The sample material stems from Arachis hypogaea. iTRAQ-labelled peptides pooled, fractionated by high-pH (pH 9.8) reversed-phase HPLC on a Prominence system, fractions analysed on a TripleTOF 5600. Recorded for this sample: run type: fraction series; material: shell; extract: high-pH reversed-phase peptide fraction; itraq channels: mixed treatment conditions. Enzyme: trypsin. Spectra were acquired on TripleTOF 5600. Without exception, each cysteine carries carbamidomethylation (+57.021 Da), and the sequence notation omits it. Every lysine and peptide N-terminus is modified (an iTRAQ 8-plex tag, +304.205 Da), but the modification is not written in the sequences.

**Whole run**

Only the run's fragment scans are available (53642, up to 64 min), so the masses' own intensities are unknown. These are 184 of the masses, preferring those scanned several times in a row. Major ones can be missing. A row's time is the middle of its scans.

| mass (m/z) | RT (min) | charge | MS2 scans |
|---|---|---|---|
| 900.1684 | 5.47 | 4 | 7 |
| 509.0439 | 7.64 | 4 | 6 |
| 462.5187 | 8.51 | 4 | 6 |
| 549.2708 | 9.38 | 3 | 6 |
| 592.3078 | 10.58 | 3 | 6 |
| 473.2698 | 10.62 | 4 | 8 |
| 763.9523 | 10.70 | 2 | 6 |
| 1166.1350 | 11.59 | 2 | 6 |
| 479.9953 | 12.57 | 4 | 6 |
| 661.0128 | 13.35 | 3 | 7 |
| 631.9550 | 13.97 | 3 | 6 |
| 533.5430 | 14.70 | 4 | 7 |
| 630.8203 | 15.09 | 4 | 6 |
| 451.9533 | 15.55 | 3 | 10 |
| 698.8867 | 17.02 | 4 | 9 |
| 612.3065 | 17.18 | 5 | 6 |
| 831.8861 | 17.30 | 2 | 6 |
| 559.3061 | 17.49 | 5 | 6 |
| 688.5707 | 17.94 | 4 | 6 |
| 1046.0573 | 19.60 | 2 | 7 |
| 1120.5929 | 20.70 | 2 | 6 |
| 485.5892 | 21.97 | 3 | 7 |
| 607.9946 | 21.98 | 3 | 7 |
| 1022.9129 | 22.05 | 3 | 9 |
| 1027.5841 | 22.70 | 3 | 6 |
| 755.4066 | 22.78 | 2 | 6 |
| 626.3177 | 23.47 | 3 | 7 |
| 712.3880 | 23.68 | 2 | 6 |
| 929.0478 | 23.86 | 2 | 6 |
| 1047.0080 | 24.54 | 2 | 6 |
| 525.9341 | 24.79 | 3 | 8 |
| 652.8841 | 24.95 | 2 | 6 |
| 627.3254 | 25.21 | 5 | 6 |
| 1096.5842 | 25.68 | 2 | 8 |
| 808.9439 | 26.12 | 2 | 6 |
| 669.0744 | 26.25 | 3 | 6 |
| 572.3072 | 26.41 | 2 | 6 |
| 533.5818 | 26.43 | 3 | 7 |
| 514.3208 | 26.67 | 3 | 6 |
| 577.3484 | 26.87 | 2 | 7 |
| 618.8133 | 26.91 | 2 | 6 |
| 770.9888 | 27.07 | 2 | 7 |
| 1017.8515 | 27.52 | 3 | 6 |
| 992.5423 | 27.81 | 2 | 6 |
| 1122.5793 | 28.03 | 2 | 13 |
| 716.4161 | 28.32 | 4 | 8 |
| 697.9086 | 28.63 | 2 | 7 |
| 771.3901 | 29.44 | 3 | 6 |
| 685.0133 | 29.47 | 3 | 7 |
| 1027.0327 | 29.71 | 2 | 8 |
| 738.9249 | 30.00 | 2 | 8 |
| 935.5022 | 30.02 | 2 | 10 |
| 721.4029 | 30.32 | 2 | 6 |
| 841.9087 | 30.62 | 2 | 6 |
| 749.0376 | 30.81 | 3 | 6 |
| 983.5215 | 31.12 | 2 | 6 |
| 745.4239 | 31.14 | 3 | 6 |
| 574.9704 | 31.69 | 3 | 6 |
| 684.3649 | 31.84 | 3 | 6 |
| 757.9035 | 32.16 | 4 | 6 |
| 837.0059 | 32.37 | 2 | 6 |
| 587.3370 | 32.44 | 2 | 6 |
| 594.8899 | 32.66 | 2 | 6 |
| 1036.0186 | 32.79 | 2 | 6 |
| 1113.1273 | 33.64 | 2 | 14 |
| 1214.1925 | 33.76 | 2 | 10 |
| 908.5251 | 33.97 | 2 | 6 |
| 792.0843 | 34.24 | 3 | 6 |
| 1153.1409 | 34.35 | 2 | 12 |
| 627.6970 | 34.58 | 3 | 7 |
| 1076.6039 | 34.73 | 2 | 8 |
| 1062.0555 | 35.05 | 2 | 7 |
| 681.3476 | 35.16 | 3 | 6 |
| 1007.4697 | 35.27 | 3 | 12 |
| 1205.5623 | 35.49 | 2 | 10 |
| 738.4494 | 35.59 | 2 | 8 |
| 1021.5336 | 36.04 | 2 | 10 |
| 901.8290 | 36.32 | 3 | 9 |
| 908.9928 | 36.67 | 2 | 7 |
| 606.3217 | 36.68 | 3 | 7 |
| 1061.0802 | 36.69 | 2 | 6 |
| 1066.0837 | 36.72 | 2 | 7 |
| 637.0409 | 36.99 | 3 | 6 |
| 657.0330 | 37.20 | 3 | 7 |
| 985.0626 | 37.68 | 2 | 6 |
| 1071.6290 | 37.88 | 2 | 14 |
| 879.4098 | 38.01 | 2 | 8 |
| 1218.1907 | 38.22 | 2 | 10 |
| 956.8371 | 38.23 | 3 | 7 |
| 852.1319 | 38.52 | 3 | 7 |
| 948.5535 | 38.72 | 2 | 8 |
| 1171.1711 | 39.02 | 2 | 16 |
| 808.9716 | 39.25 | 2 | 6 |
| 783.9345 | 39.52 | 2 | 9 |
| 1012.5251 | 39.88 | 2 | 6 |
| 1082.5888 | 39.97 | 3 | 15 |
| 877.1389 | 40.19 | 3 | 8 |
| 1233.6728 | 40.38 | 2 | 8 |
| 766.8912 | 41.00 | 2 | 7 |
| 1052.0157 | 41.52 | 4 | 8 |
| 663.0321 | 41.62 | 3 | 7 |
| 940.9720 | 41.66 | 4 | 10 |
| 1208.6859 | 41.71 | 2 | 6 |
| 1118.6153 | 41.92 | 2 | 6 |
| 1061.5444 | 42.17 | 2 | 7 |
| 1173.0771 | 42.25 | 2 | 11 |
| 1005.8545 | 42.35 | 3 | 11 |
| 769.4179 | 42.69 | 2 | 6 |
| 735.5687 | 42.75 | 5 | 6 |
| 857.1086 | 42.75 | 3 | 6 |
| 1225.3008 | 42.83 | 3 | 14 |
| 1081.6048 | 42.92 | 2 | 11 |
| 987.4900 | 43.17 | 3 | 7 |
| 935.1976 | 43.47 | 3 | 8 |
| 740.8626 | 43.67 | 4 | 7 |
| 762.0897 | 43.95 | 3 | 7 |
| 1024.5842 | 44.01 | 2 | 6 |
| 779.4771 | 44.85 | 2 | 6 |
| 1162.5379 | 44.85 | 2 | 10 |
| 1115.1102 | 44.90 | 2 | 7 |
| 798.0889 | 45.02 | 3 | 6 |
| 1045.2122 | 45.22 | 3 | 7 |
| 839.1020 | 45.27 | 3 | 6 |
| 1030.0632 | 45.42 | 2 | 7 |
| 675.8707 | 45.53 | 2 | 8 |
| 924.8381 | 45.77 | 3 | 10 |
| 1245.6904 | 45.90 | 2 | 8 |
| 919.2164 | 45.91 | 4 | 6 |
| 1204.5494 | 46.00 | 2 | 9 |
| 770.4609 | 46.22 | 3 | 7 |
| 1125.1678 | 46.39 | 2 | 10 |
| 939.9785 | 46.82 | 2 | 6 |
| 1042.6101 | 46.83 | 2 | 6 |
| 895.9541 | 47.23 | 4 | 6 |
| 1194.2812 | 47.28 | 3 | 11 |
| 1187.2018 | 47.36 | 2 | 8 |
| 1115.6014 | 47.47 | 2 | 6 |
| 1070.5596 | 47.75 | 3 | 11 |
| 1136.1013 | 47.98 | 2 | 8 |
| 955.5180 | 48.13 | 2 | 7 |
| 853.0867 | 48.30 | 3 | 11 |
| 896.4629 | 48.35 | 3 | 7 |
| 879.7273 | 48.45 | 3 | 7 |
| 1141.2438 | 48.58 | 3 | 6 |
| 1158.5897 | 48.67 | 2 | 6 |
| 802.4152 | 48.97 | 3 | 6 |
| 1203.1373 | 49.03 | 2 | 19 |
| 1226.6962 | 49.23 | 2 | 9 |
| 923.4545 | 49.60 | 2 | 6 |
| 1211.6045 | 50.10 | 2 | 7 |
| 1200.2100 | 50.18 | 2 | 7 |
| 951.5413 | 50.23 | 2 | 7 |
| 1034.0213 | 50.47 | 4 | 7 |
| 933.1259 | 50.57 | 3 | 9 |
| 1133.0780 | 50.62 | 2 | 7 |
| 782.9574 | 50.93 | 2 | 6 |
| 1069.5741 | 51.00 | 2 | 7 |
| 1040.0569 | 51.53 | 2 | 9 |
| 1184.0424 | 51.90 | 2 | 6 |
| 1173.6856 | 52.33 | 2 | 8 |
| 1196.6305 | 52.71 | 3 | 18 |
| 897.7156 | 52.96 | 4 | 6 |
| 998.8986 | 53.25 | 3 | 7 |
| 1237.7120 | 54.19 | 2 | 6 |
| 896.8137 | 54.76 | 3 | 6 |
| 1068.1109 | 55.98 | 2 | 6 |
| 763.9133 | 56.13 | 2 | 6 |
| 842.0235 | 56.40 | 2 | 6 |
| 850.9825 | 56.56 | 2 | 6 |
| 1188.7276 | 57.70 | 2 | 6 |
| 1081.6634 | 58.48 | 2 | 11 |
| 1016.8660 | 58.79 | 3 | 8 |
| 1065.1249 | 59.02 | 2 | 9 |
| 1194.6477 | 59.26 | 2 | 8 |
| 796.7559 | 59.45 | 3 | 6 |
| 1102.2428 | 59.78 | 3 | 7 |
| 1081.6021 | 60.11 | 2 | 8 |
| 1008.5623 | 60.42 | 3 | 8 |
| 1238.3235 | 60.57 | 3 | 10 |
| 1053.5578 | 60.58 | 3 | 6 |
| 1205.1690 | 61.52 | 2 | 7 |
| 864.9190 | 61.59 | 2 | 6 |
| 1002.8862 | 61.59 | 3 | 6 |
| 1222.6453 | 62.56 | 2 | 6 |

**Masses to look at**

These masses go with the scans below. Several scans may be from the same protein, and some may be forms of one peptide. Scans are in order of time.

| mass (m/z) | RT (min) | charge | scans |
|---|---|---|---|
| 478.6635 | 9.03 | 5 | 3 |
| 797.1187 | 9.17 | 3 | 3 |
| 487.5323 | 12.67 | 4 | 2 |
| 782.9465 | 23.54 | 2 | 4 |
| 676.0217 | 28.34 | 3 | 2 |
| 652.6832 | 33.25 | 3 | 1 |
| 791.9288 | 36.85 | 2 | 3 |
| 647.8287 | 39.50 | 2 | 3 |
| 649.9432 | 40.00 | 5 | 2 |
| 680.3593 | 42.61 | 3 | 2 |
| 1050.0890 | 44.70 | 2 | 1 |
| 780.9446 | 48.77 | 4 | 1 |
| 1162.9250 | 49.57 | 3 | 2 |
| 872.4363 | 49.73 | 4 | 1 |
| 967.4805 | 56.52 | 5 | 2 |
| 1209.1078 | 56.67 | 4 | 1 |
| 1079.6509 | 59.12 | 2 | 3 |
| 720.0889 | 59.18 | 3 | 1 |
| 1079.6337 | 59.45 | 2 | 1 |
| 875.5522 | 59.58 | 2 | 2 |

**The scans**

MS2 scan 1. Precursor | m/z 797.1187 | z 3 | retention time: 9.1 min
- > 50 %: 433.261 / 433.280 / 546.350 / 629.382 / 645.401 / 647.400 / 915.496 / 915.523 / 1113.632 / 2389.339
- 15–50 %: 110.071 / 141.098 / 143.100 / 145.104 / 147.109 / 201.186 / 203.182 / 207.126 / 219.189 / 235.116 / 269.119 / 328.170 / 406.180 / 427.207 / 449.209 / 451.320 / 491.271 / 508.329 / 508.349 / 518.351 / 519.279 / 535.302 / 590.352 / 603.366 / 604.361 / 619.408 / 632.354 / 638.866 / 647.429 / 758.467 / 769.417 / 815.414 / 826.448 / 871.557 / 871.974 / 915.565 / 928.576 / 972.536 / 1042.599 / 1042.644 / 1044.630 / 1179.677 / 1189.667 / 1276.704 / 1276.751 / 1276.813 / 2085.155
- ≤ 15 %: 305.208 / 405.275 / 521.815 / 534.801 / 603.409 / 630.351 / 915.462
Matched peaks: immonium H = 110.07 | a1 = 405.28 | b1 = 433.28 | y1 = 451.32 | y2 = 508.35 | a2 = 518.35 | y8++ = 521.82 | b2 = 546.35 | y9++ = 590.35 | a3 = 619.41 | b3-H2O = 629.38 | y10-NH3++ = 630.35 | y10++ = 638.87 | y3 = 645.40 | b3 = 647.40 | y5 = 871.56 | y15++ = 871.97 | b6 = 915.52 | y6 = 928.58 | y8 = 1042.64 | b8 = 1113.63 | y9 = 1179.68 | y10 = 1276.75
Ranked matches:
* QLTPGNPTPHGGGLIHGK (0.99)
Protein: Uncharacterized protein (Ahy_B05g074259, A0A444YYC7)

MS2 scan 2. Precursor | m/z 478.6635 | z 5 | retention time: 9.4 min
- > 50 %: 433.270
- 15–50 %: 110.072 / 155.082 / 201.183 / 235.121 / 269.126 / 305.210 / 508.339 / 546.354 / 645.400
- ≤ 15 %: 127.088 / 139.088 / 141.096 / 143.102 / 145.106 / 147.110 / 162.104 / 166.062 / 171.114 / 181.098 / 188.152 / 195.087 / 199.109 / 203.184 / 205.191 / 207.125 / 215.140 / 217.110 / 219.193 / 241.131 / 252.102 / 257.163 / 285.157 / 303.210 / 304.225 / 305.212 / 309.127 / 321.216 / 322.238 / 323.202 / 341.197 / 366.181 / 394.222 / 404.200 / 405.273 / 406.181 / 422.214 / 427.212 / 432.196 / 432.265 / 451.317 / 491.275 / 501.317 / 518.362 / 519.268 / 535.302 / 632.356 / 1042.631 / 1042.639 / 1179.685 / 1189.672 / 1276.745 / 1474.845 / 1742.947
Same neutral mass as scan 1, at another charge and at about the same time. Shared peaks include scan 1's b1, b2, y1, y2, y3, y8, y9 and y10.
Matched peaks: immonium H = 110.07 | internal-PG-CO = 127.09 | internal-PG = 155.08 | internal-GL = 171.11 | internal-TP-H2O = 181.10 | internal-HG = 195.09 | internal-TP = 199.11 | internal-PH-CO = 207.13 | internal-LT = 215.14 | internal-PH = 235.12 | internal-PGN = 269.13 | internal-GGGL = 285.16 | intact tag = 305.21 | internal-HGGG = 309.13 | y3++ = 323.20 | a1 = 405.27 | internal-PHGGG = 406.18 | b1 = 433.27 | y1 = 451.32 | y2 = 508.34 | a2 = 518.36 | internal-PHGGGL = 519.27 | b2 = 546.35 | y3 = 645.40 | y8 = 1042.63 | y9 = 1179.69 | y10 = 1276.75 | y12 = 1474.85 | y15 = 1742.95
Ranked matches:
* QLTPGNPTPHGGGLIHGK (0.99)
Protein: Uncharacterized protein (Ahy_B05g074259, A0A444YYC7)

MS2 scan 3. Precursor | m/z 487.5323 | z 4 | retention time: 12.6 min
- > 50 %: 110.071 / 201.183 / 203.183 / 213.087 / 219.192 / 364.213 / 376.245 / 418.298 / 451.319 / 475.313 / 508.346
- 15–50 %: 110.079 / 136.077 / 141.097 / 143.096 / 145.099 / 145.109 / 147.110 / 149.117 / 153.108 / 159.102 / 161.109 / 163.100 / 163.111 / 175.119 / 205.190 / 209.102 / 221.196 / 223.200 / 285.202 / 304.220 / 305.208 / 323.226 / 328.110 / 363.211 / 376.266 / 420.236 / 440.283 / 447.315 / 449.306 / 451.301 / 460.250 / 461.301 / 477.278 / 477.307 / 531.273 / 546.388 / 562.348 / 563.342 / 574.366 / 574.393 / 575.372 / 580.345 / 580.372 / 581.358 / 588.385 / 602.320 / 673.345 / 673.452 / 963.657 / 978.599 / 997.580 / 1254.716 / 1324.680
Matched peaks: immonium Y = 136.08 | b1 = 418.30 | y1 = 451.32 | y2-H2O = 562.35 | b6++ = 563.34 | b5 = 978.60
Ranked matches:
* LQYLRFIEEK (0.80)
Protein: RING-type domain-containing protein (Ahy_A10g050144, A0A445B8R3), if the peptide is right

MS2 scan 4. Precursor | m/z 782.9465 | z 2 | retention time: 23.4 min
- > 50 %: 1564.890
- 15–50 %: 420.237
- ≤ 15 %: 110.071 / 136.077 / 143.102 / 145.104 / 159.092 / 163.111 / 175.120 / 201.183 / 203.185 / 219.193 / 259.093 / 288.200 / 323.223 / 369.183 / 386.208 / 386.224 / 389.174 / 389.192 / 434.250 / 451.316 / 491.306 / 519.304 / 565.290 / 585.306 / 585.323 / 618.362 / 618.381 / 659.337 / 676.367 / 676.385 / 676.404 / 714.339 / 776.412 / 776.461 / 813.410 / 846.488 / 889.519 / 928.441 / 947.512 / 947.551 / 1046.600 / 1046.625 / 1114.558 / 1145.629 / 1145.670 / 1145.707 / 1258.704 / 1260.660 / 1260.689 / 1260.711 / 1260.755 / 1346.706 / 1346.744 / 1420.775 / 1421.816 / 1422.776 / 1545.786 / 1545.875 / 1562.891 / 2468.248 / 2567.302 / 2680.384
Matched peaks: immonium Y = 136.08 | y1 = 175.12 | y2 = 288.20 | b1 = 420.24 | a2 = 491.31 | b2 = 519.30 | b3 = 618.38 | y5 = 676.39 | b5 = 776.46 | y7 = 846.49 | b6 = 889.52 | y9 = 1046.60 | y10 = 1145.67 | b9-NH3 = 1260.69
Ranked matches:
* DVVTGIPYQIR (0.99)
Protein: Uncharacterized protein (Ahy_B05g074259, A0A444YYC7)

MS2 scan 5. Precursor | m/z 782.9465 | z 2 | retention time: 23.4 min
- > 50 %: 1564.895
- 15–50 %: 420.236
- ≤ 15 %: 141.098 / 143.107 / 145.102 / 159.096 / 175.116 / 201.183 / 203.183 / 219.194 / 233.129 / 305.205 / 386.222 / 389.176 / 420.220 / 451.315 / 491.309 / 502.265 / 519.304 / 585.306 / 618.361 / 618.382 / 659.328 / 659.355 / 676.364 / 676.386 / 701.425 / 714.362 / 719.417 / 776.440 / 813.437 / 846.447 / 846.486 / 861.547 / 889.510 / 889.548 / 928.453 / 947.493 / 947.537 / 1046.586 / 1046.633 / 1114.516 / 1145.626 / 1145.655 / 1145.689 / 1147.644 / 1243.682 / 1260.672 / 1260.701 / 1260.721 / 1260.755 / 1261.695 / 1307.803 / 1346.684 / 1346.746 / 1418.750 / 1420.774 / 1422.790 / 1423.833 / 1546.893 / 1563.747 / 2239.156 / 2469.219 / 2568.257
Same precursor as scan 4 and at about the same time. Recurring here: that scan's b2, b3, b6, y1, y5, y7, y9 and y10.
Matched peaks: y1 = 175.12 | internal-PYQ = 389.18 | b1 = 420.24 | a2 = 491.31 | internal-IPYQ = 502.27 | b2 = 519.30 | b3 = 618.38 | y5-NH3 = 659.36 | y5 = 676.39 | b4-H2O = 701.43 | b4 = 719.42 | b5 = 776.44 | y7 = 846.49 | b6 = 889.51 | y8 = 947.54 | y9 = 1046.59 | y10 = 1145.66 | b9-NH3 = 1260.67 | p = 1564.90
Ranked matches:
* DVVTGIPYQIR (0.99)
Protein: Uncharacterized protein (Ahy_B05g074259, A0A444YYC7)

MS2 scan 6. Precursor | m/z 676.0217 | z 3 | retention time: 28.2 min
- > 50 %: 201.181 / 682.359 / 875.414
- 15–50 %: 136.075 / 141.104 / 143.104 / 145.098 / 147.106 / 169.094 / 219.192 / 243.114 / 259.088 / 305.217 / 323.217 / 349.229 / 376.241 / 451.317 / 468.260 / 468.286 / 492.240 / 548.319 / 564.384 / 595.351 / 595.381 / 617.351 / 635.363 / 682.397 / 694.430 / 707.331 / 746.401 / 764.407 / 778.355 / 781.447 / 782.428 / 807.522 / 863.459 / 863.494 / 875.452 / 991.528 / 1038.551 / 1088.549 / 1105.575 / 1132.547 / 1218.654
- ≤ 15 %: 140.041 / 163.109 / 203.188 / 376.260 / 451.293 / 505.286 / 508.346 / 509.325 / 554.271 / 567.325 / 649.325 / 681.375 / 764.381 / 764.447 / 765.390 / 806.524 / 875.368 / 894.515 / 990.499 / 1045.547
Matched peaks: immonium Y = 136.08 | y4 = 492.24 | b3 = 682.36 | y6 = 707.33 | y7 = 778.36 | b4 = 781.45 | y8 = 875.41 | b5 = 894.52 | b7 = 1038.55 | y10 = 1045.55 | y11 = 1132.55
Ranked matches:
* YVDVISGLPANTSTER (0.99)
Protein: Abscisic acid receptor (Ahy_B01g051485, A0A445ALZ2)
Probably mixed in: ATASEVQNLLVSGK, 3+, precursor 675.72. Ions: y1 = 451.32 | b4 = 635.36 | y4 = 694.43 | b5 = 764.41 | y5 = 807.52 | b7 = 991.53 | b8 = 1105.58 | b9 = 1218.65

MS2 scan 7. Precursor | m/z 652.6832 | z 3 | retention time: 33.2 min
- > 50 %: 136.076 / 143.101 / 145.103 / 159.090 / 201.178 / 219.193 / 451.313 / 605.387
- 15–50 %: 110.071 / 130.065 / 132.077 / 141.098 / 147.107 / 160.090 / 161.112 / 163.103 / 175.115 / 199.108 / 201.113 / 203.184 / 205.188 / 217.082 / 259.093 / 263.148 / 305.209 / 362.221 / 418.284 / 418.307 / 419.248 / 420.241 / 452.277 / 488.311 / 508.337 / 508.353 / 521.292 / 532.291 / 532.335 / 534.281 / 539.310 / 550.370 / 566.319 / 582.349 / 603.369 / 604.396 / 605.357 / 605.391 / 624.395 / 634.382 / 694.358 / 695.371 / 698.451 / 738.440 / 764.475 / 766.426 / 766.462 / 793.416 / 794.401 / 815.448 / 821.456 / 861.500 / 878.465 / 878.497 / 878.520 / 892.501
Matched peaks: immonium W = 159.09 | intact tag = 305.21 | y1 = 451.31 | b1 = 452.28 | y2 = 508.34 | b2-H2O = 521.29 | b2 = 539.31 | y3 = 605.39 | a3 = 624.40 | b3-H2O = 634.38 | y5 = 821.46 | b5 = 878.50 | y6 = 892.50
Ranked matches:
* FSIPEWAN(+0.98)TPGK (0.95)
Protein: a variant or close relative of Uncharacterized protein (Ahy_B05g074259, A0A444YYC7)

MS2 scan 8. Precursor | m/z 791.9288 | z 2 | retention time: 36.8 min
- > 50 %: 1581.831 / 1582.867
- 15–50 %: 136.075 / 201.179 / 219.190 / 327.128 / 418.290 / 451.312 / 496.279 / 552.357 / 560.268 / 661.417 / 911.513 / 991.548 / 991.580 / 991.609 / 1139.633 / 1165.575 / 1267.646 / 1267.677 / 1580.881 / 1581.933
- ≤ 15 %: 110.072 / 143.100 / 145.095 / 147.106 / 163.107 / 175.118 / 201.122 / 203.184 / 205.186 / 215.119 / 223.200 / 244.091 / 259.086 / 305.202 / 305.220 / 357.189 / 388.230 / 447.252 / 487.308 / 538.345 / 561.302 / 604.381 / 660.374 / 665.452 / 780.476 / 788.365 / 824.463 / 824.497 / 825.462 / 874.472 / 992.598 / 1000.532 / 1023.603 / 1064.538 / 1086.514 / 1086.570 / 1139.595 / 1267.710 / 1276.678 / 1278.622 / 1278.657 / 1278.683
Matched peaks: immonium Y = 136.08 | y1 = 175.12 | y3 = 388.23 | b1 = 418.29 | y5 = 560.27 | b6 = 1023.60 | y9 = 1064.54 | y10 = 1165.58 | p = 1582.87
Ranked matches:
* LTYILDGDNVR (0.90)
Protein: Adenylyl-sulfate kinase (Ahy_A01g003377, A0A445ESS3)
Probably mixed in: LSVGYSLDQIPNDITK, 3+, precursor 791.11. Ions: b4 = 661.42 | y3 = 665.45 | y4 = 780.48 | b6 = 911.51 | b9 = 1267.68

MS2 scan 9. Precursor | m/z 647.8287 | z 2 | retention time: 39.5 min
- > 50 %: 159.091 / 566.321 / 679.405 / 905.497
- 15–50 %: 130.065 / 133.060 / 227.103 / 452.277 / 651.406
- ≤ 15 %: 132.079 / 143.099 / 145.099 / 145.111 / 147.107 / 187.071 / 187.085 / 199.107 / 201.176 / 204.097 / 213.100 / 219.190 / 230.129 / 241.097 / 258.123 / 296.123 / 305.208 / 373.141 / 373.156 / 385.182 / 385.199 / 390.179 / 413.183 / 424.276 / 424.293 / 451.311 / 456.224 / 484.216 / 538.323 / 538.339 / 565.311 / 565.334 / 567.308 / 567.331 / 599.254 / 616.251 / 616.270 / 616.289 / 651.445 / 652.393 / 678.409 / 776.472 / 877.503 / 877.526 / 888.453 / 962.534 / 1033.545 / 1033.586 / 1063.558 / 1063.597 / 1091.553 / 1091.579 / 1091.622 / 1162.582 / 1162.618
Matched peaks: y1 = 133.06 | immonium W = 159.09 | y2-NH3 = 187.07 | internal-PE-CO = 199.11 | y2 = 204.10 | internal-PE = 227.10 | internal-WA-CO = 230.13 | internal-WA = 258.12 | y3 = 390.18 | internal-PEW = 413.18 | b1 = 452.28 | internal-PEWA = 484.22 | a2 = 538.32 | b2 = 566.32 | y5 = 616.27 | a3 = 651.41 | b3 = 679.41 | a5 = 877.50 | b5 = 905.50 | b6 = 1091.58 | b7 = 1162.62
Ranked matches:
* FNIPEWAN (0.99)
Protein: Uncharacterized protein (Ahy_B05g074259, A0A444YYC7)

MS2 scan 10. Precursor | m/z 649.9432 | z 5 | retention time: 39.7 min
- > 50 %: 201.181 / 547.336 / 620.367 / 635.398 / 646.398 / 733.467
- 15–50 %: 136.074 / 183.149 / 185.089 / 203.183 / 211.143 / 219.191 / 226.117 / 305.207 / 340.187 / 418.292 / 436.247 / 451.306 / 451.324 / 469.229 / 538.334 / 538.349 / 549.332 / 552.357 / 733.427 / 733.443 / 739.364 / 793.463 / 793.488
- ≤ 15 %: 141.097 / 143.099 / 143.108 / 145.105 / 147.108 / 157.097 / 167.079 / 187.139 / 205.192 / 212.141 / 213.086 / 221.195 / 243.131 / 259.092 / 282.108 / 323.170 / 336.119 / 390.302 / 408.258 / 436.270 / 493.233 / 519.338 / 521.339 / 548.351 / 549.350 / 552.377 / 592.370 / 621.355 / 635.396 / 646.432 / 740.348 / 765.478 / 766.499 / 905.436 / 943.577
Matched peaks: no ion series assigned
Ranked matches: no reliable match

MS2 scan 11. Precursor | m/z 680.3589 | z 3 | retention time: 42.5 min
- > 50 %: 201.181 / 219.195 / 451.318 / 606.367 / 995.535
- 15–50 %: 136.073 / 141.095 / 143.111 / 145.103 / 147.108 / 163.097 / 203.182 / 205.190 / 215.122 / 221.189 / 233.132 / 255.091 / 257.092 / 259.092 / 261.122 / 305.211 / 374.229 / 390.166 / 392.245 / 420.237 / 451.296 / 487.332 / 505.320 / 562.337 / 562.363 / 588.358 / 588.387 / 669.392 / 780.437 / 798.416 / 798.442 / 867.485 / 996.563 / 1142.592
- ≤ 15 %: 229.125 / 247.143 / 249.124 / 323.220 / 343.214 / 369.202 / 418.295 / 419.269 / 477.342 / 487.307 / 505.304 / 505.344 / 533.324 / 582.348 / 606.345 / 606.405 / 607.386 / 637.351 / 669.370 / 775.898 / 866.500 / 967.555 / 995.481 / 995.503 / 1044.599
Matched peaks: immonium Y = 136.07 | intact tag = 305.21 | internal-PYE = 390.17 | b1 = 392.25 | y1 = 451.32 | a2 = 477.34 | b2 = 505.32 | y2 = 582.35 | b3-H2O = 588.36 | b3 = 606.37 | y3 = 669.39 | y4-H2O = 780.44 | y4 = 798.44 | b5 = 866.50 | b6 = 995.54 | b7 = 1142.59
Ranked matches:
* SLTPYEFVESMK (0.99)
Protein: ATP citrate synthase (Ahy_B01g055527, A0A445AWL1)

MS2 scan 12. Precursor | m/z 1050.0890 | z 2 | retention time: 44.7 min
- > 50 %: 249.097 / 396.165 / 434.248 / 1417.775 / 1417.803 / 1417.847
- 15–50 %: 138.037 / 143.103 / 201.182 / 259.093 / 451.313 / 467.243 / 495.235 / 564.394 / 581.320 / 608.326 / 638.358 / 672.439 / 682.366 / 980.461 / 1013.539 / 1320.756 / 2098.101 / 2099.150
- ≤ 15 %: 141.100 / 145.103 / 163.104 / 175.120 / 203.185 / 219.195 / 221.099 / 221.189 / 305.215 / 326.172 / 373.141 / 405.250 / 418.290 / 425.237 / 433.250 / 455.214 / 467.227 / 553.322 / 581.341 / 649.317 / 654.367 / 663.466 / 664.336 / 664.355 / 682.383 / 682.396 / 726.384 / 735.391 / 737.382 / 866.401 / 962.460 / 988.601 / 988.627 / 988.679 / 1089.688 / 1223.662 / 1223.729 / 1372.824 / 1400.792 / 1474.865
Matched peaks: y1 = 175.12 | internal-PPPI = 405.25 | b1 = 434.25 | internal-IPED = 455.21 | a2 = 553.32 | b2 = 581.32 | internal-PPIPED = 649.32 | a3 = 654.37 | b3-H2O = 664.36 | y6 = 672.44 | b3 = 682.37 | y12 = 1320.76 | y13-NH3 = 1400.79 | y13 = 1417.80
Ranked matches:
* EFTPPPIPEDLSIAIR (0.90)
Protein: ATP citrate synthase (Ahy_B01g055527, A0A445AWL1)

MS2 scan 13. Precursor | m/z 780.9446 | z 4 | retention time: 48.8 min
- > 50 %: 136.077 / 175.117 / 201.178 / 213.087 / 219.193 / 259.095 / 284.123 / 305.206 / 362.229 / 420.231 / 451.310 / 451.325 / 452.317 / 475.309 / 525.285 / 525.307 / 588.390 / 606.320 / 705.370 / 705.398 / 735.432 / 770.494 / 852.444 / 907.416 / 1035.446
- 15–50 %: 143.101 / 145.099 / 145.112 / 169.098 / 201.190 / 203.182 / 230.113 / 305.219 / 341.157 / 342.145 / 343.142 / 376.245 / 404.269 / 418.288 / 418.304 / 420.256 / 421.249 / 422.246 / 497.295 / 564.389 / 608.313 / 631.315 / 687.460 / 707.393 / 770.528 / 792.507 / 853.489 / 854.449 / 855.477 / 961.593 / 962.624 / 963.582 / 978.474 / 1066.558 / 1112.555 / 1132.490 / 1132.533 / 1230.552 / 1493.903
Matched peaks: immonium Y = 136.08 | y1 = 175.12 | b1 = 362.23 | a2 = 497.30 | b2 = 525.31 | y5 = 631.32 | b4 = 735.43 | y8 = 978.47 | b8 = 1493.90
Ranked matches:
* GYPLVLNKPPTLAGLAFEQAAWR (0.90)
Protein: CobQ/CobB/MinD/ParA nucleotide binding domain-containing protein (Ahy_A05g021916, A0A445CYT4)

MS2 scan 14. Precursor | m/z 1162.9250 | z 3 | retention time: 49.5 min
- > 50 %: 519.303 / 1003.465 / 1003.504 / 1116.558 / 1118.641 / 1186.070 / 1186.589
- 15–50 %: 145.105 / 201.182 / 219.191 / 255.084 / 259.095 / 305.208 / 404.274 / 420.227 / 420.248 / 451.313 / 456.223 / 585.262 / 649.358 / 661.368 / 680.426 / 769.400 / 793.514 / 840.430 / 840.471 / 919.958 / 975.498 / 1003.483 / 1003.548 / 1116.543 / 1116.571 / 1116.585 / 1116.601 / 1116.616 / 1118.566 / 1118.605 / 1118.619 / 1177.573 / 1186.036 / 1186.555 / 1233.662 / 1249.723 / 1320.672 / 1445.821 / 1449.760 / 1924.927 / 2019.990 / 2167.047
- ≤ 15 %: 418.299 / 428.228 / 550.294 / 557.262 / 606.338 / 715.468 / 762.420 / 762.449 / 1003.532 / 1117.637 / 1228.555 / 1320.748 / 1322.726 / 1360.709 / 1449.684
Matched peaks: b1 = 404.27 | internal-PPNF = 456.22 | b2 = 519.30 | y4 = 550.29 | internal-PPNFE = 585.26 | b3 = 606.34 | y5 = 649.36 | y6 = 762.45 | b4 = 769.40 | b5 = 840.43 | a6 = 975.50 | b6 = 1003.50 | b7 = 1116.59 | b17-H2O++ = 1118.57 | y10 = 1118.62 | y21-NH3++ = 1177.57 | y21++ = 1186.07 | b19++ = 1228.56 | y11 = 1233.66 | y12 = 1320.67 | b14 = 1924.93 | b15-H2O = 2019.99 | b16 = 2167.05
Ranked matches:
* VDSYAYLPPNFEHSIESDSPATIVVFER (0.99)
Protein: Cupin type-2 domain-containing protein (Ahy_B01g053506, A0A445ARW1)

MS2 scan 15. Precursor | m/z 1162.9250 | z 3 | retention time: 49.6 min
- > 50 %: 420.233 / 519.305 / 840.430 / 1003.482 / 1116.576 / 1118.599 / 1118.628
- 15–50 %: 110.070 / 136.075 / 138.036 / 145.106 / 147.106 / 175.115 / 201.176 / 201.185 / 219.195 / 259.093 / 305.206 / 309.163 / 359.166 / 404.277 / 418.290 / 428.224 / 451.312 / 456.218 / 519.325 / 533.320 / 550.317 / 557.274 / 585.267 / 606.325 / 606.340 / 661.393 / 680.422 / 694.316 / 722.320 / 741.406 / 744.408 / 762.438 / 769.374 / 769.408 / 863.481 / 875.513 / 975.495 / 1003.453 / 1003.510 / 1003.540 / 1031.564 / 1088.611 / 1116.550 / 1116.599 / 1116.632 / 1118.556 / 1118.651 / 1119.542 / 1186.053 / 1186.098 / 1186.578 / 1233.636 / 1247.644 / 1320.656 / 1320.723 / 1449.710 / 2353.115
Same precursor as scan 14 and at about the same time. Shared peaks include scan 14's b4, b5, b6, b7, y6, y10, y11 and y12.
Matched peaks: immonium H = 110.07 | immonium Y = 136.08 | y1 = 175.12 | b1 = 404.28 | internal-PPNF = 456.22 | b2 = 519.31 | internal-PPNFE = 585.27 | b3 = 606.34 | internal-PPNFEH = 722.32 | a4 = 741.41 | y6 = 762.44 | b4 = 769.41 | b5 = 840.43 | y7 = 863.48 | b6 = 1003.51 | y9 = 1031.56 | b7 = 1116.60 | b17-H2O++ = 1118.56 | y10 = 1118.63 | y21++ = 1186.10 | y11 = 1233.64 | y12 = 1320.66 | y13 = 1449.71 | y21-H2O = 2353.12
Ranked matches:
* VDSYAYLPPNFEHSIESDSPATIVVFER (0.90)
Protein: Cupin type-2 domain-containing protein (Ahy_B01g053506, A0A445ARW1)
Probably mixed in: DIQTLQDELTAITQK, 2+, precursor 1163.16. Ions: y1 = 451.31 | b2 = 533.32 | y3 = 680.42 | b5 = 875.51 | b7 = 1118.60 | b8 = 1247.64

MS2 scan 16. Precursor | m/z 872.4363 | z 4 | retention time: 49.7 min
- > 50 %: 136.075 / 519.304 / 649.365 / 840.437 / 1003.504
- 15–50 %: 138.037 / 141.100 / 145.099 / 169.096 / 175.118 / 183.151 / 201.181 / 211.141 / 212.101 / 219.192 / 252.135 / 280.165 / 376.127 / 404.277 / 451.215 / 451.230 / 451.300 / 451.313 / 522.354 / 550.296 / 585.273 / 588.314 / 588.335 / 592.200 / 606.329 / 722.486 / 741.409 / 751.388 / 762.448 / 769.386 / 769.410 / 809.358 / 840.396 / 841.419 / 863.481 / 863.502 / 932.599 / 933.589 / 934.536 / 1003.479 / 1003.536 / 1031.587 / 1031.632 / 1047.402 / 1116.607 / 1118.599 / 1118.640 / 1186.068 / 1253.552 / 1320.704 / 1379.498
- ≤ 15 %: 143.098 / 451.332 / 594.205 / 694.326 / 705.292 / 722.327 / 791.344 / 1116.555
The same neutral mass as scan 14, at another charge and at about the same time. The peaks in common include that scan's b5, b6, b7, y4, y5, y6, y10 and y21++.
Matched peaks: immonium Y = 136.08 | internal-PA = 169.10 | y1 = 175.12 | internal-PN = 212.10 | b1 = 404.28 | y3 = 451.23 | b2 = 519.30 | y4 = 550.30 | b3-H2O = 588.34 | b3 = 606.33 | y5 = 649.37 | internal-PPNFEH = 722.33 | a4 = 741.41 | b4-H2O = 751.39 | y6 = 762.45 | b4 = 769.41 | b5 = 840.44 | y7 = 863.50 | y8 = 934.54 | b6 = 1003.50 | y9 = 1031.59 | b7 = 1116.61 | y10 = 1118.64 | y21++ = 1186.07 | y12 = 1320.70
Ranked matches:
* VDSYAYLPPNFEHSIESDSPATIVVFER (0.99)
Protein: Cupin type-2 domain-containing protein (Ahy_B01g053506, A0A445ARW1)

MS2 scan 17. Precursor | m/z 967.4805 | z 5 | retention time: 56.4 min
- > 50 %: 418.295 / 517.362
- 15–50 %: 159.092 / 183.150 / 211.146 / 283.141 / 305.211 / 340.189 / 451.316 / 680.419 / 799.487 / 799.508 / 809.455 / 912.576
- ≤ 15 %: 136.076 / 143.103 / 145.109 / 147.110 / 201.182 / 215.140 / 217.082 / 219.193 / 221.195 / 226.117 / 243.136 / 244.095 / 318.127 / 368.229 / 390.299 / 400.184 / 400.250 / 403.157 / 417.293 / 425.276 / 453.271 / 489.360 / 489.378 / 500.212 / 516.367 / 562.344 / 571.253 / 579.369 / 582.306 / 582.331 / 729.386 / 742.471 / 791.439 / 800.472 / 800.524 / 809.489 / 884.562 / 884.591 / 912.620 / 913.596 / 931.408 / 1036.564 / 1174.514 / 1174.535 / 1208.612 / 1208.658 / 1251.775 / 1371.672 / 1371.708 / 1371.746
Matched peaks: immonium Y = 136.08 | immonium W = 159.09 | internal-SE = 217.08 | internal-PQ = 226.12 | internal-PQG = 283.14 | intact tag = 305.21 | internal-WM = 318.13 | a1 = 390.30 | internal-GDNI = 400.18 | internal-SEW = 403.16 | b1 = 418.30 | y1 = 451.32 | y5-NH3++ = 453.27 | a2 = 489.38 | internal-PLEC = 500.21 | b2 = 517.36 | y2-NH3 = 562.34 | internal-PLECA = 571.25 | y2 = 579.37 | internal-PLEIE = 582.31 | y3 = 680.42 | b4 = 742.47 | y4-H2O = 791.44 | b5 = 799.51 | y4 = 809.46 | b6 = 912.58 | y8 = 1208.66 | b9 = 1251.78 | y9 = 1371.71
Ranked matches:
* IVPQGIPLEIEFSDENPLECASSSEWMVYGDNIETQK (0.90)
Protein: a variant or close relative of Uncharacterized protein (Ahy_B05g074259, A0A444YYC7)

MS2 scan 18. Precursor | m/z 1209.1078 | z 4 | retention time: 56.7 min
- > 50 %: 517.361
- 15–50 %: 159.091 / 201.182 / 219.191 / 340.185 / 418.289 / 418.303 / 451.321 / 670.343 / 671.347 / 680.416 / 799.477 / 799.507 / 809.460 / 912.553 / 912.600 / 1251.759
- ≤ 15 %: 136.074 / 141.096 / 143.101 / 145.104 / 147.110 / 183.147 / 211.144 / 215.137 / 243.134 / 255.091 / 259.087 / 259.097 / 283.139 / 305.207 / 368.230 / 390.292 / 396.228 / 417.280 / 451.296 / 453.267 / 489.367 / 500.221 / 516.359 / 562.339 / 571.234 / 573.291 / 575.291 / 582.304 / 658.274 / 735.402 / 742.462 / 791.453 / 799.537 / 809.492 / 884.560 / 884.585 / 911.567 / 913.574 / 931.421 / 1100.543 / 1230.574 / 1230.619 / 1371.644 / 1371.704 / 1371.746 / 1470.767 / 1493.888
Same neutral mass as scan 17, in a different charge state and at about the same time. The peaks in common include scan 17's b2, b4, b5, b9, y1, y3, y4 and y9.
Matched peaks: immonium Y = 136.07 | immonium W = 159.09 | internal-IP-CO = 183.15 | internal-IP = 211.14 | internal-LE-CO = 215.14 | internal-LE = 243.13 | internal-PQG = 283.14 | internal-PLE = 340.19 | y4-H2O++ = 396.23 | b1 = 418.30 | y1 = 451.32 | y5-NH3++ = 453.27 | a2 = 489.37 | b2 = 517.36 | y2-NH3 = 562.34 | y3 = 680.42 | b4 = 742.46 | y4-H2O = 791.45 | b5 = 799.51 | y4 = 809.46 | a6 = 884.59 | b6 = 912.60 | b9 = 1251.76 | y9 = 1371.70 | y10 = 1470.77 | b11 = 1493.89
Ranked matches:
* IVPQGIPLEIEFSDENPLECASSSEWMVYGDNIETQK (0.90)
Protein: a variant or close relative of Uncharacterized protein (Ahy_B05g074259, A0A444YYC7)

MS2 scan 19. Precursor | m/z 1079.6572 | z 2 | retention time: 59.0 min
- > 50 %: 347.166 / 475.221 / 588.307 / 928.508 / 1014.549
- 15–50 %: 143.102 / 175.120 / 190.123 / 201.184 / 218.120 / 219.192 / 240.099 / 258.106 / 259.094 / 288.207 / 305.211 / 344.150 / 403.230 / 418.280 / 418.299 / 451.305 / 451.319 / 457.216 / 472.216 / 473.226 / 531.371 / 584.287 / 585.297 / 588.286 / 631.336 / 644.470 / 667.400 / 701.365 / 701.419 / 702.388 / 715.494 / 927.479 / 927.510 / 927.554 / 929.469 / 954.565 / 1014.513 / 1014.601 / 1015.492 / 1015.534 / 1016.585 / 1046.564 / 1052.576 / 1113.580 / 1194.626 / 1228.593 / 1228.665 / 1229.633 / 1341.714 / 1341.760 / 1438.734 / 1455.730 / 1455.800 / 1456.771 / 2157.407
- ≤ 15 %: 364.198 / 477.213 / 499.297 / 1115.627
Matched peaks: y1 = 175.12 | y2 = 288.21 | intact tag = 305.21 | y3 = 403.23 | b1 = 418.30 | b2 = 531.37 | y5 = 631.34 | b3 = 644.47 | b4 = 715.49 | y8 = 954.57
Ranked matches:
* LLLATLSSTPIIIDDIR (0.90)
Protein: RNA 3'-terminal phosphate cyclase-like protein (Ahy_B05g074727, A0A444YZL4)

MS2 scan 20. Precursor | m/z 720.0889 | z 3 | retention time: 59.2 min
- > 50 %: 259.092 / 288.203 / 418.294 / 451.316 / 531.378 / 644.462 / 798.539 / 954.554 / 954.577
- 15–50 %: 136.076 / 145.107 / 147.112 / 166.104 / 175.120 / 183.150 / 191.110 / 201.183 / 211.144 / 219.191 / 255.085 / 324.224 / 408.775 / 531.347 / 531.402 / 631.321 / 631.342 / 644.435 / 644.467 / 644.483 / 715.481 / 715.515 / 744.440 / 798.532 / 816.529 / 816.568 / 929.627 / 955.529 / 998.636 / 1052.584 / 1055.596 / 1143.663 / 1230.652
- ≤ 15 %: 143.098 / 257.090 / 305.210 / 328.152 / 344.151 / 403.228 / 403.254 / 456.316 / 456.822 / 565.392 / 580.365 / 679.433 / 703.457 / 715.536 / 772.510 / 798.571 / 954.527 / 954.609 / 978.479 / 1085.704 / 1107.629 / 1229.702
Same neutral mass as scan 19, at another charge and at about the same time. Shared peaks include scan 19's b1, b2, b3, y1, y2, y3, y5 and y8.
Matched peaks: y1 = 175.12 | y2 = 288.20 | intact tag = 305.21 | internal-PII = 324.22 | y3 = 403.23 | b1 = 418.29 | b2 = 531.38 | y5 = 631.34 | b3 = 644.47 | b4 = 715.52 | b5-H2O = 798.54 | b6 = 929.63 | y8 = 954.55 | b7-H2O = 998.64 | y9 = 1055.60 | b8-H2O = 1085.70
Ranked matches:
* LLLATLSSTPIIIDDIR (0.99)
Protein: RNA 3'-terminal phosphate cyclase-like protein (Ahy_B05g074727, A0A444YZL4)

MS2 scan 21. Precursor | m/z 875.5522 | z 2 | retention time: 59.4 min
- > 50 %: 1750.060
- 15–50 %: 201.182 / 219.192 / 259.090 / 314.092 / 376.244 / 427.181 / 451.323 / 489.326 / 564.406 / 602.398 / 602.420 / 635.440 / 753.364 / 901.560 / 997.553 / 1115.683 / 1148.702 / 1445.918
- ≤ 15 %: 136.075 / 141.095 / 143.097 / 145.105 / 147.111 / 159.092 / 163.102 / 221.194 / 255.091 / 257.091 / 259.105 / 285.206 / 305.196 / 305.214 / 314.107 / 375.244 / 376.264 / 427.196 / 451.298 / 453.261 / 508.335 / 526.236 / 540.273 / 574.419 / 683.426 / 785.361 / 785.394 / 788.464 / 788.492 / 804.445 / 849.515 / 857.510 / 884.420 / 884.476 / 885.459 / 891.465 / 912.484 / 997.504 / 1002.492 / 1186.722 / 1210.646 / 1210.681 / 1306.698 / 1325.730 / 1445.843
Matched peaks: immonium W = 159.09 | intact tag = 305.21 | b1 = 376.24 | y1 = 451.32 | b2 = 489.33 | y2 = 564.41 | a3 = 574.42 | b3 = 602.42 | y3 = 635.44 | b4 = 788.49 | b7 = 1115.68 | y7 = 1148.70 | b8 = 1186.72
Ranked matches:
* ALIWLVDALK (0.99)
Protein: CobQ/CobB/MinD/ParA nucleotide binding domain-containing protein (Ahy_A05g021916, A0A445CYT4)

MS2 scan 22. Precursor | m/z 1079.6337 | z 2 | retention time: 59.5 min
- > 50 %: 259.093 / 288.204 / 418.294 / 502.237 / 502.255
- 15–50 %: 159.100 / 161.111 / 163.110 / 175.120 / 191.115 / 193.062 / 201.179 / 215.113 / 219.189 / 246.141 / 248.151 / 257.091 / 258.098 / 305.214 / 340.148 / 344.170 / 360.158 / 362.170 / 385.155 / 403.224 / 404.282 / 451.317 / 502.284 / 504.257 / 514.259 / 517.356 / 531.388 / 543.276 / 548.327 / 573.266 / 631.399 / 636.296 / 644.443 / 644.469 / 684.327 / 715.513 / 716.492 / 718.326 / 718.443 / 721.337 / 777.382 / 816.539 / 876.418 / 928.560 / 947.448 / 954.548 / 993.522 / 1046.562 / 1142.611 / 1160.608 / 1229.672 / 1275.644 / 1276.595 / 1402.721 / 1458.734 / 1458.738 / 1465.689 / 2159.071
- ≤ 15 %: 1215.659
Same neutral mass as scan 20, in a different charge state and at about the same time. Shared peaks include scan 20's b1, b2, b3, b4, y1, y2, y3 and y8.
Matched peaks: y1 = 175.12 | y2 = 288.20 | intact tag = 305.21 | y3 = 403.22 | b1 = 418.29 | b2 = 531.39 | b3 = 644.47 | b4 = 715.51 | b5 = 816.54 | y8 = 954.55 | y11 = 1229.67
Ranked matches:
* LLLATLSSTPIIIDDIR (0.99)
Protein: RNA 3'-terminal phosphate cyclase-like protein (Ahy_B05g074727, A0A444YZL4)

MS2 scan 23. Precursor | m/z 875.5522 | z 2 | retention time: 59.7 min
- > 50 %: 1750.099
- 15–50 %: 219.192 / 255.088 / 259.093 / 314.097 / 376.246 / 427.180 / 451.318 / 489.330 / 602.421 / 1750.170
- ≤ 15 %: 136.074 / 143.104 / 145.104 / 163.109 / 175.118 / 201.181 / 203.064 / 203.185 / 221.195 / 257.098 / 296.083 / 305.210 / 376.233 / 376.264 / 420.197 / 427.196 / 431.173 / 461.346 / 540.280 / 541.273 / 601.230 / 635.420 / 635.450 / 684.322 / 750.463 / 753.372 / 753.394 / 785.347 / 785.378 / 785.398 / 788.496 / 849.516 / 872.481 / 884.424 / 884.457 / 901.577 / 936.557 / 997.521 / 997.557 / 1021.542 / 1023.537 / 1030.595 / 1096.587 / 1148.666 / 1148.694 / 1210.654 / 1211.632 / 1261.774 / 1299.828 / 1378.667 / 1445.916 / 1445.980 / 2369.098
Same precursor as scan 21 and at about the same time. The peaks in common include that scan's b1, b2, b3, b4, y1 and y7.
Matched peaks: intact tag = 305.21 | b1 = 376.25 | y1 = 451.32 | a2 = 461.35 | b2 = 489.33 | b3 = 602.42 | y4 = 750.46 | b4 = 788.50 | b5 = 901.58 | y7 = 1148.69 | y8 = 1261.77 | p = 1750.10
Ranked matches:
* ALIWLVDALK (0.99)
Protein: CobQ/CobB/MinD/ParA nucleotide binding domain-containing protein (Ahy_A05g021916, A0A445CYT4)

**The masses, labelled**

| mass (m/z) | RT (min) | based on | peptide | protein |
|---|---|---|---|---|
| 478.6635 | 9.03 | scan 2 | QLTPGNPTPHGGGLIHGK | Uncharacterized protein (A0A444YYC7) |
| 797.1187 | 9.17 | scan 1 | QLTPGNPTPHGGGLIHGK | Uncharacterized protein (A0A444YYC7) |
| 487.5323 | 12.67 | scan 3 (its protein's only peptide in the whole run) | LQYLRFIEEK (uncertain) | RING-type domain-containing protein (A0A445B8R3), if the peptide is right (rests on one peptide) |
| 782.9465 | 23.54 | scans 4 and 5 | DVVTGIPYQIR | Uncharacterized protein (A0A444YYC7) |
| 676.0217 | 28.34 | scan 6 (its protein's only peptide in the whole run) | YVDVISGLPANTSTER | Abscisic acid receptor (A0A445ALZ2) (rests on one peptide) |
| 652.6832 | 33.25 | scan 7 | FSIPEWAN(+0.98)TPGK | a variant or close relative of Uncharacterized protein (A0A444YYC7) |
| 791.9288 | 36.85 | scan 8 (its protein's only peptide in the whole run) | LTYILDGDNVR | Adenylyl-sulfate kinase (A0A445ESS3) (rests on one peptide) |
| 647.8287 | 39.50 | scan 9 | FNIPEWAN | Uncharacterized protein (A0A444YYC7) |
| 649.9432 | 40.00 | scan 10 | not assigned | - |
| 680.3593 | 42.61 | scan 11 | SLTPYEFVESMK | ATP citrate synthase (A0A445AWL1) |
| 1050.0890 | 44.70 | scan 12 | EFTPPPIPEDLSIAIR | ATP citrate synthase (A0A445AWL1) |
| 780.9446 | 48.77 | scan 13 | GYPLVLNKPPTLAGLAFEQAAWR | CobQ/CobB/MinD/ParA nucleotide binding domain-containing protein (A0A445CYT4) |
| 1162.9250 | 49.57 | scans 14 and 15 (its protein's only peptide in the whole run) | VDSYAYLPPNFEHSIESDSPATIVVFER | Cupin type-2 domain-containing protein (A0A445ARW1) (rests on one peptide) |
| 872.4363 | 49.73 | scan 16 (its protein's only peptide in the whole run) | VDSYAYLPPNFEHSIESDSPATIVVFER | Cupin type-2 domain-containing protein (A0A445ARW1) (rests on one peptide) |
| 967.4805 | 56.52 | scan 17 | IVPQGIPLEIEFSDENPLECASSSEWMVYGDNIETQK | a variant or close relative of Uncharacterized protein (A0A444YYC7) |
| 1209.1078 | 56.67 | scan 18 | IVPQGIPLEIEFSDENPLECASSSEWMVYGDNIETQK | a variant or close relative of Uncharacterized protein (A0A444YYC7) |
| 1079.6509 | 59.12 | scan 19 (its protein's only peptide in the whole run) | LLLATLSSTPIIIDDIR | RNA 3'-terminal phosphate cyclase-like protein (A0A444YZL4) (rests on one peptide) |
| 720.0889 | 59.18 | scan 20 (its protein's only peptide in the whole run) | LLLATLSSTPIIIDDIR | RNA 3'-terminal phosphate cyclase-like protein (A0A444YZL4) (rests on one peptide) |
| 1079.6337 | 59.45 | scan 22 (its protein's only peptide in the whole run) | LLLATLSSTPIIIDDIR | RNA 3'-terminal phosphate cyclase-like protein (A0A444YZL4) (rests on one peptide) |
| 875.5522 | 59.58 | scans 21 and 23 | ALIWLVDALK | CobQ/CobB/MinD/ParA nucleotide binding domain-containing protein (A0A445CYT4) |

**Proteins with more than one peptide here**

- Scans 1, 2, 4, 5, 7, 9, 17 and 18: 5 peptides of Uncharacterized protein (Ahy_B05g074259, A0A444YYC7) or of its close relatives.
- Scans 11 and 12: 2 peptides of ATP citrate synthase (Ahy_B01g055527, A0A445AWL1). These scans cover residues 355-370 and 493-504 of its 635 residues.
- Scans 13, 21 and 23: 2 peptides of CobQ/CobB/MinD/ParA nucleotide binding domain-containing protein (Ahy_A05g021916, A0A445CYT4). These scans cover residues 169-178 and 287-309 of its 369 residues.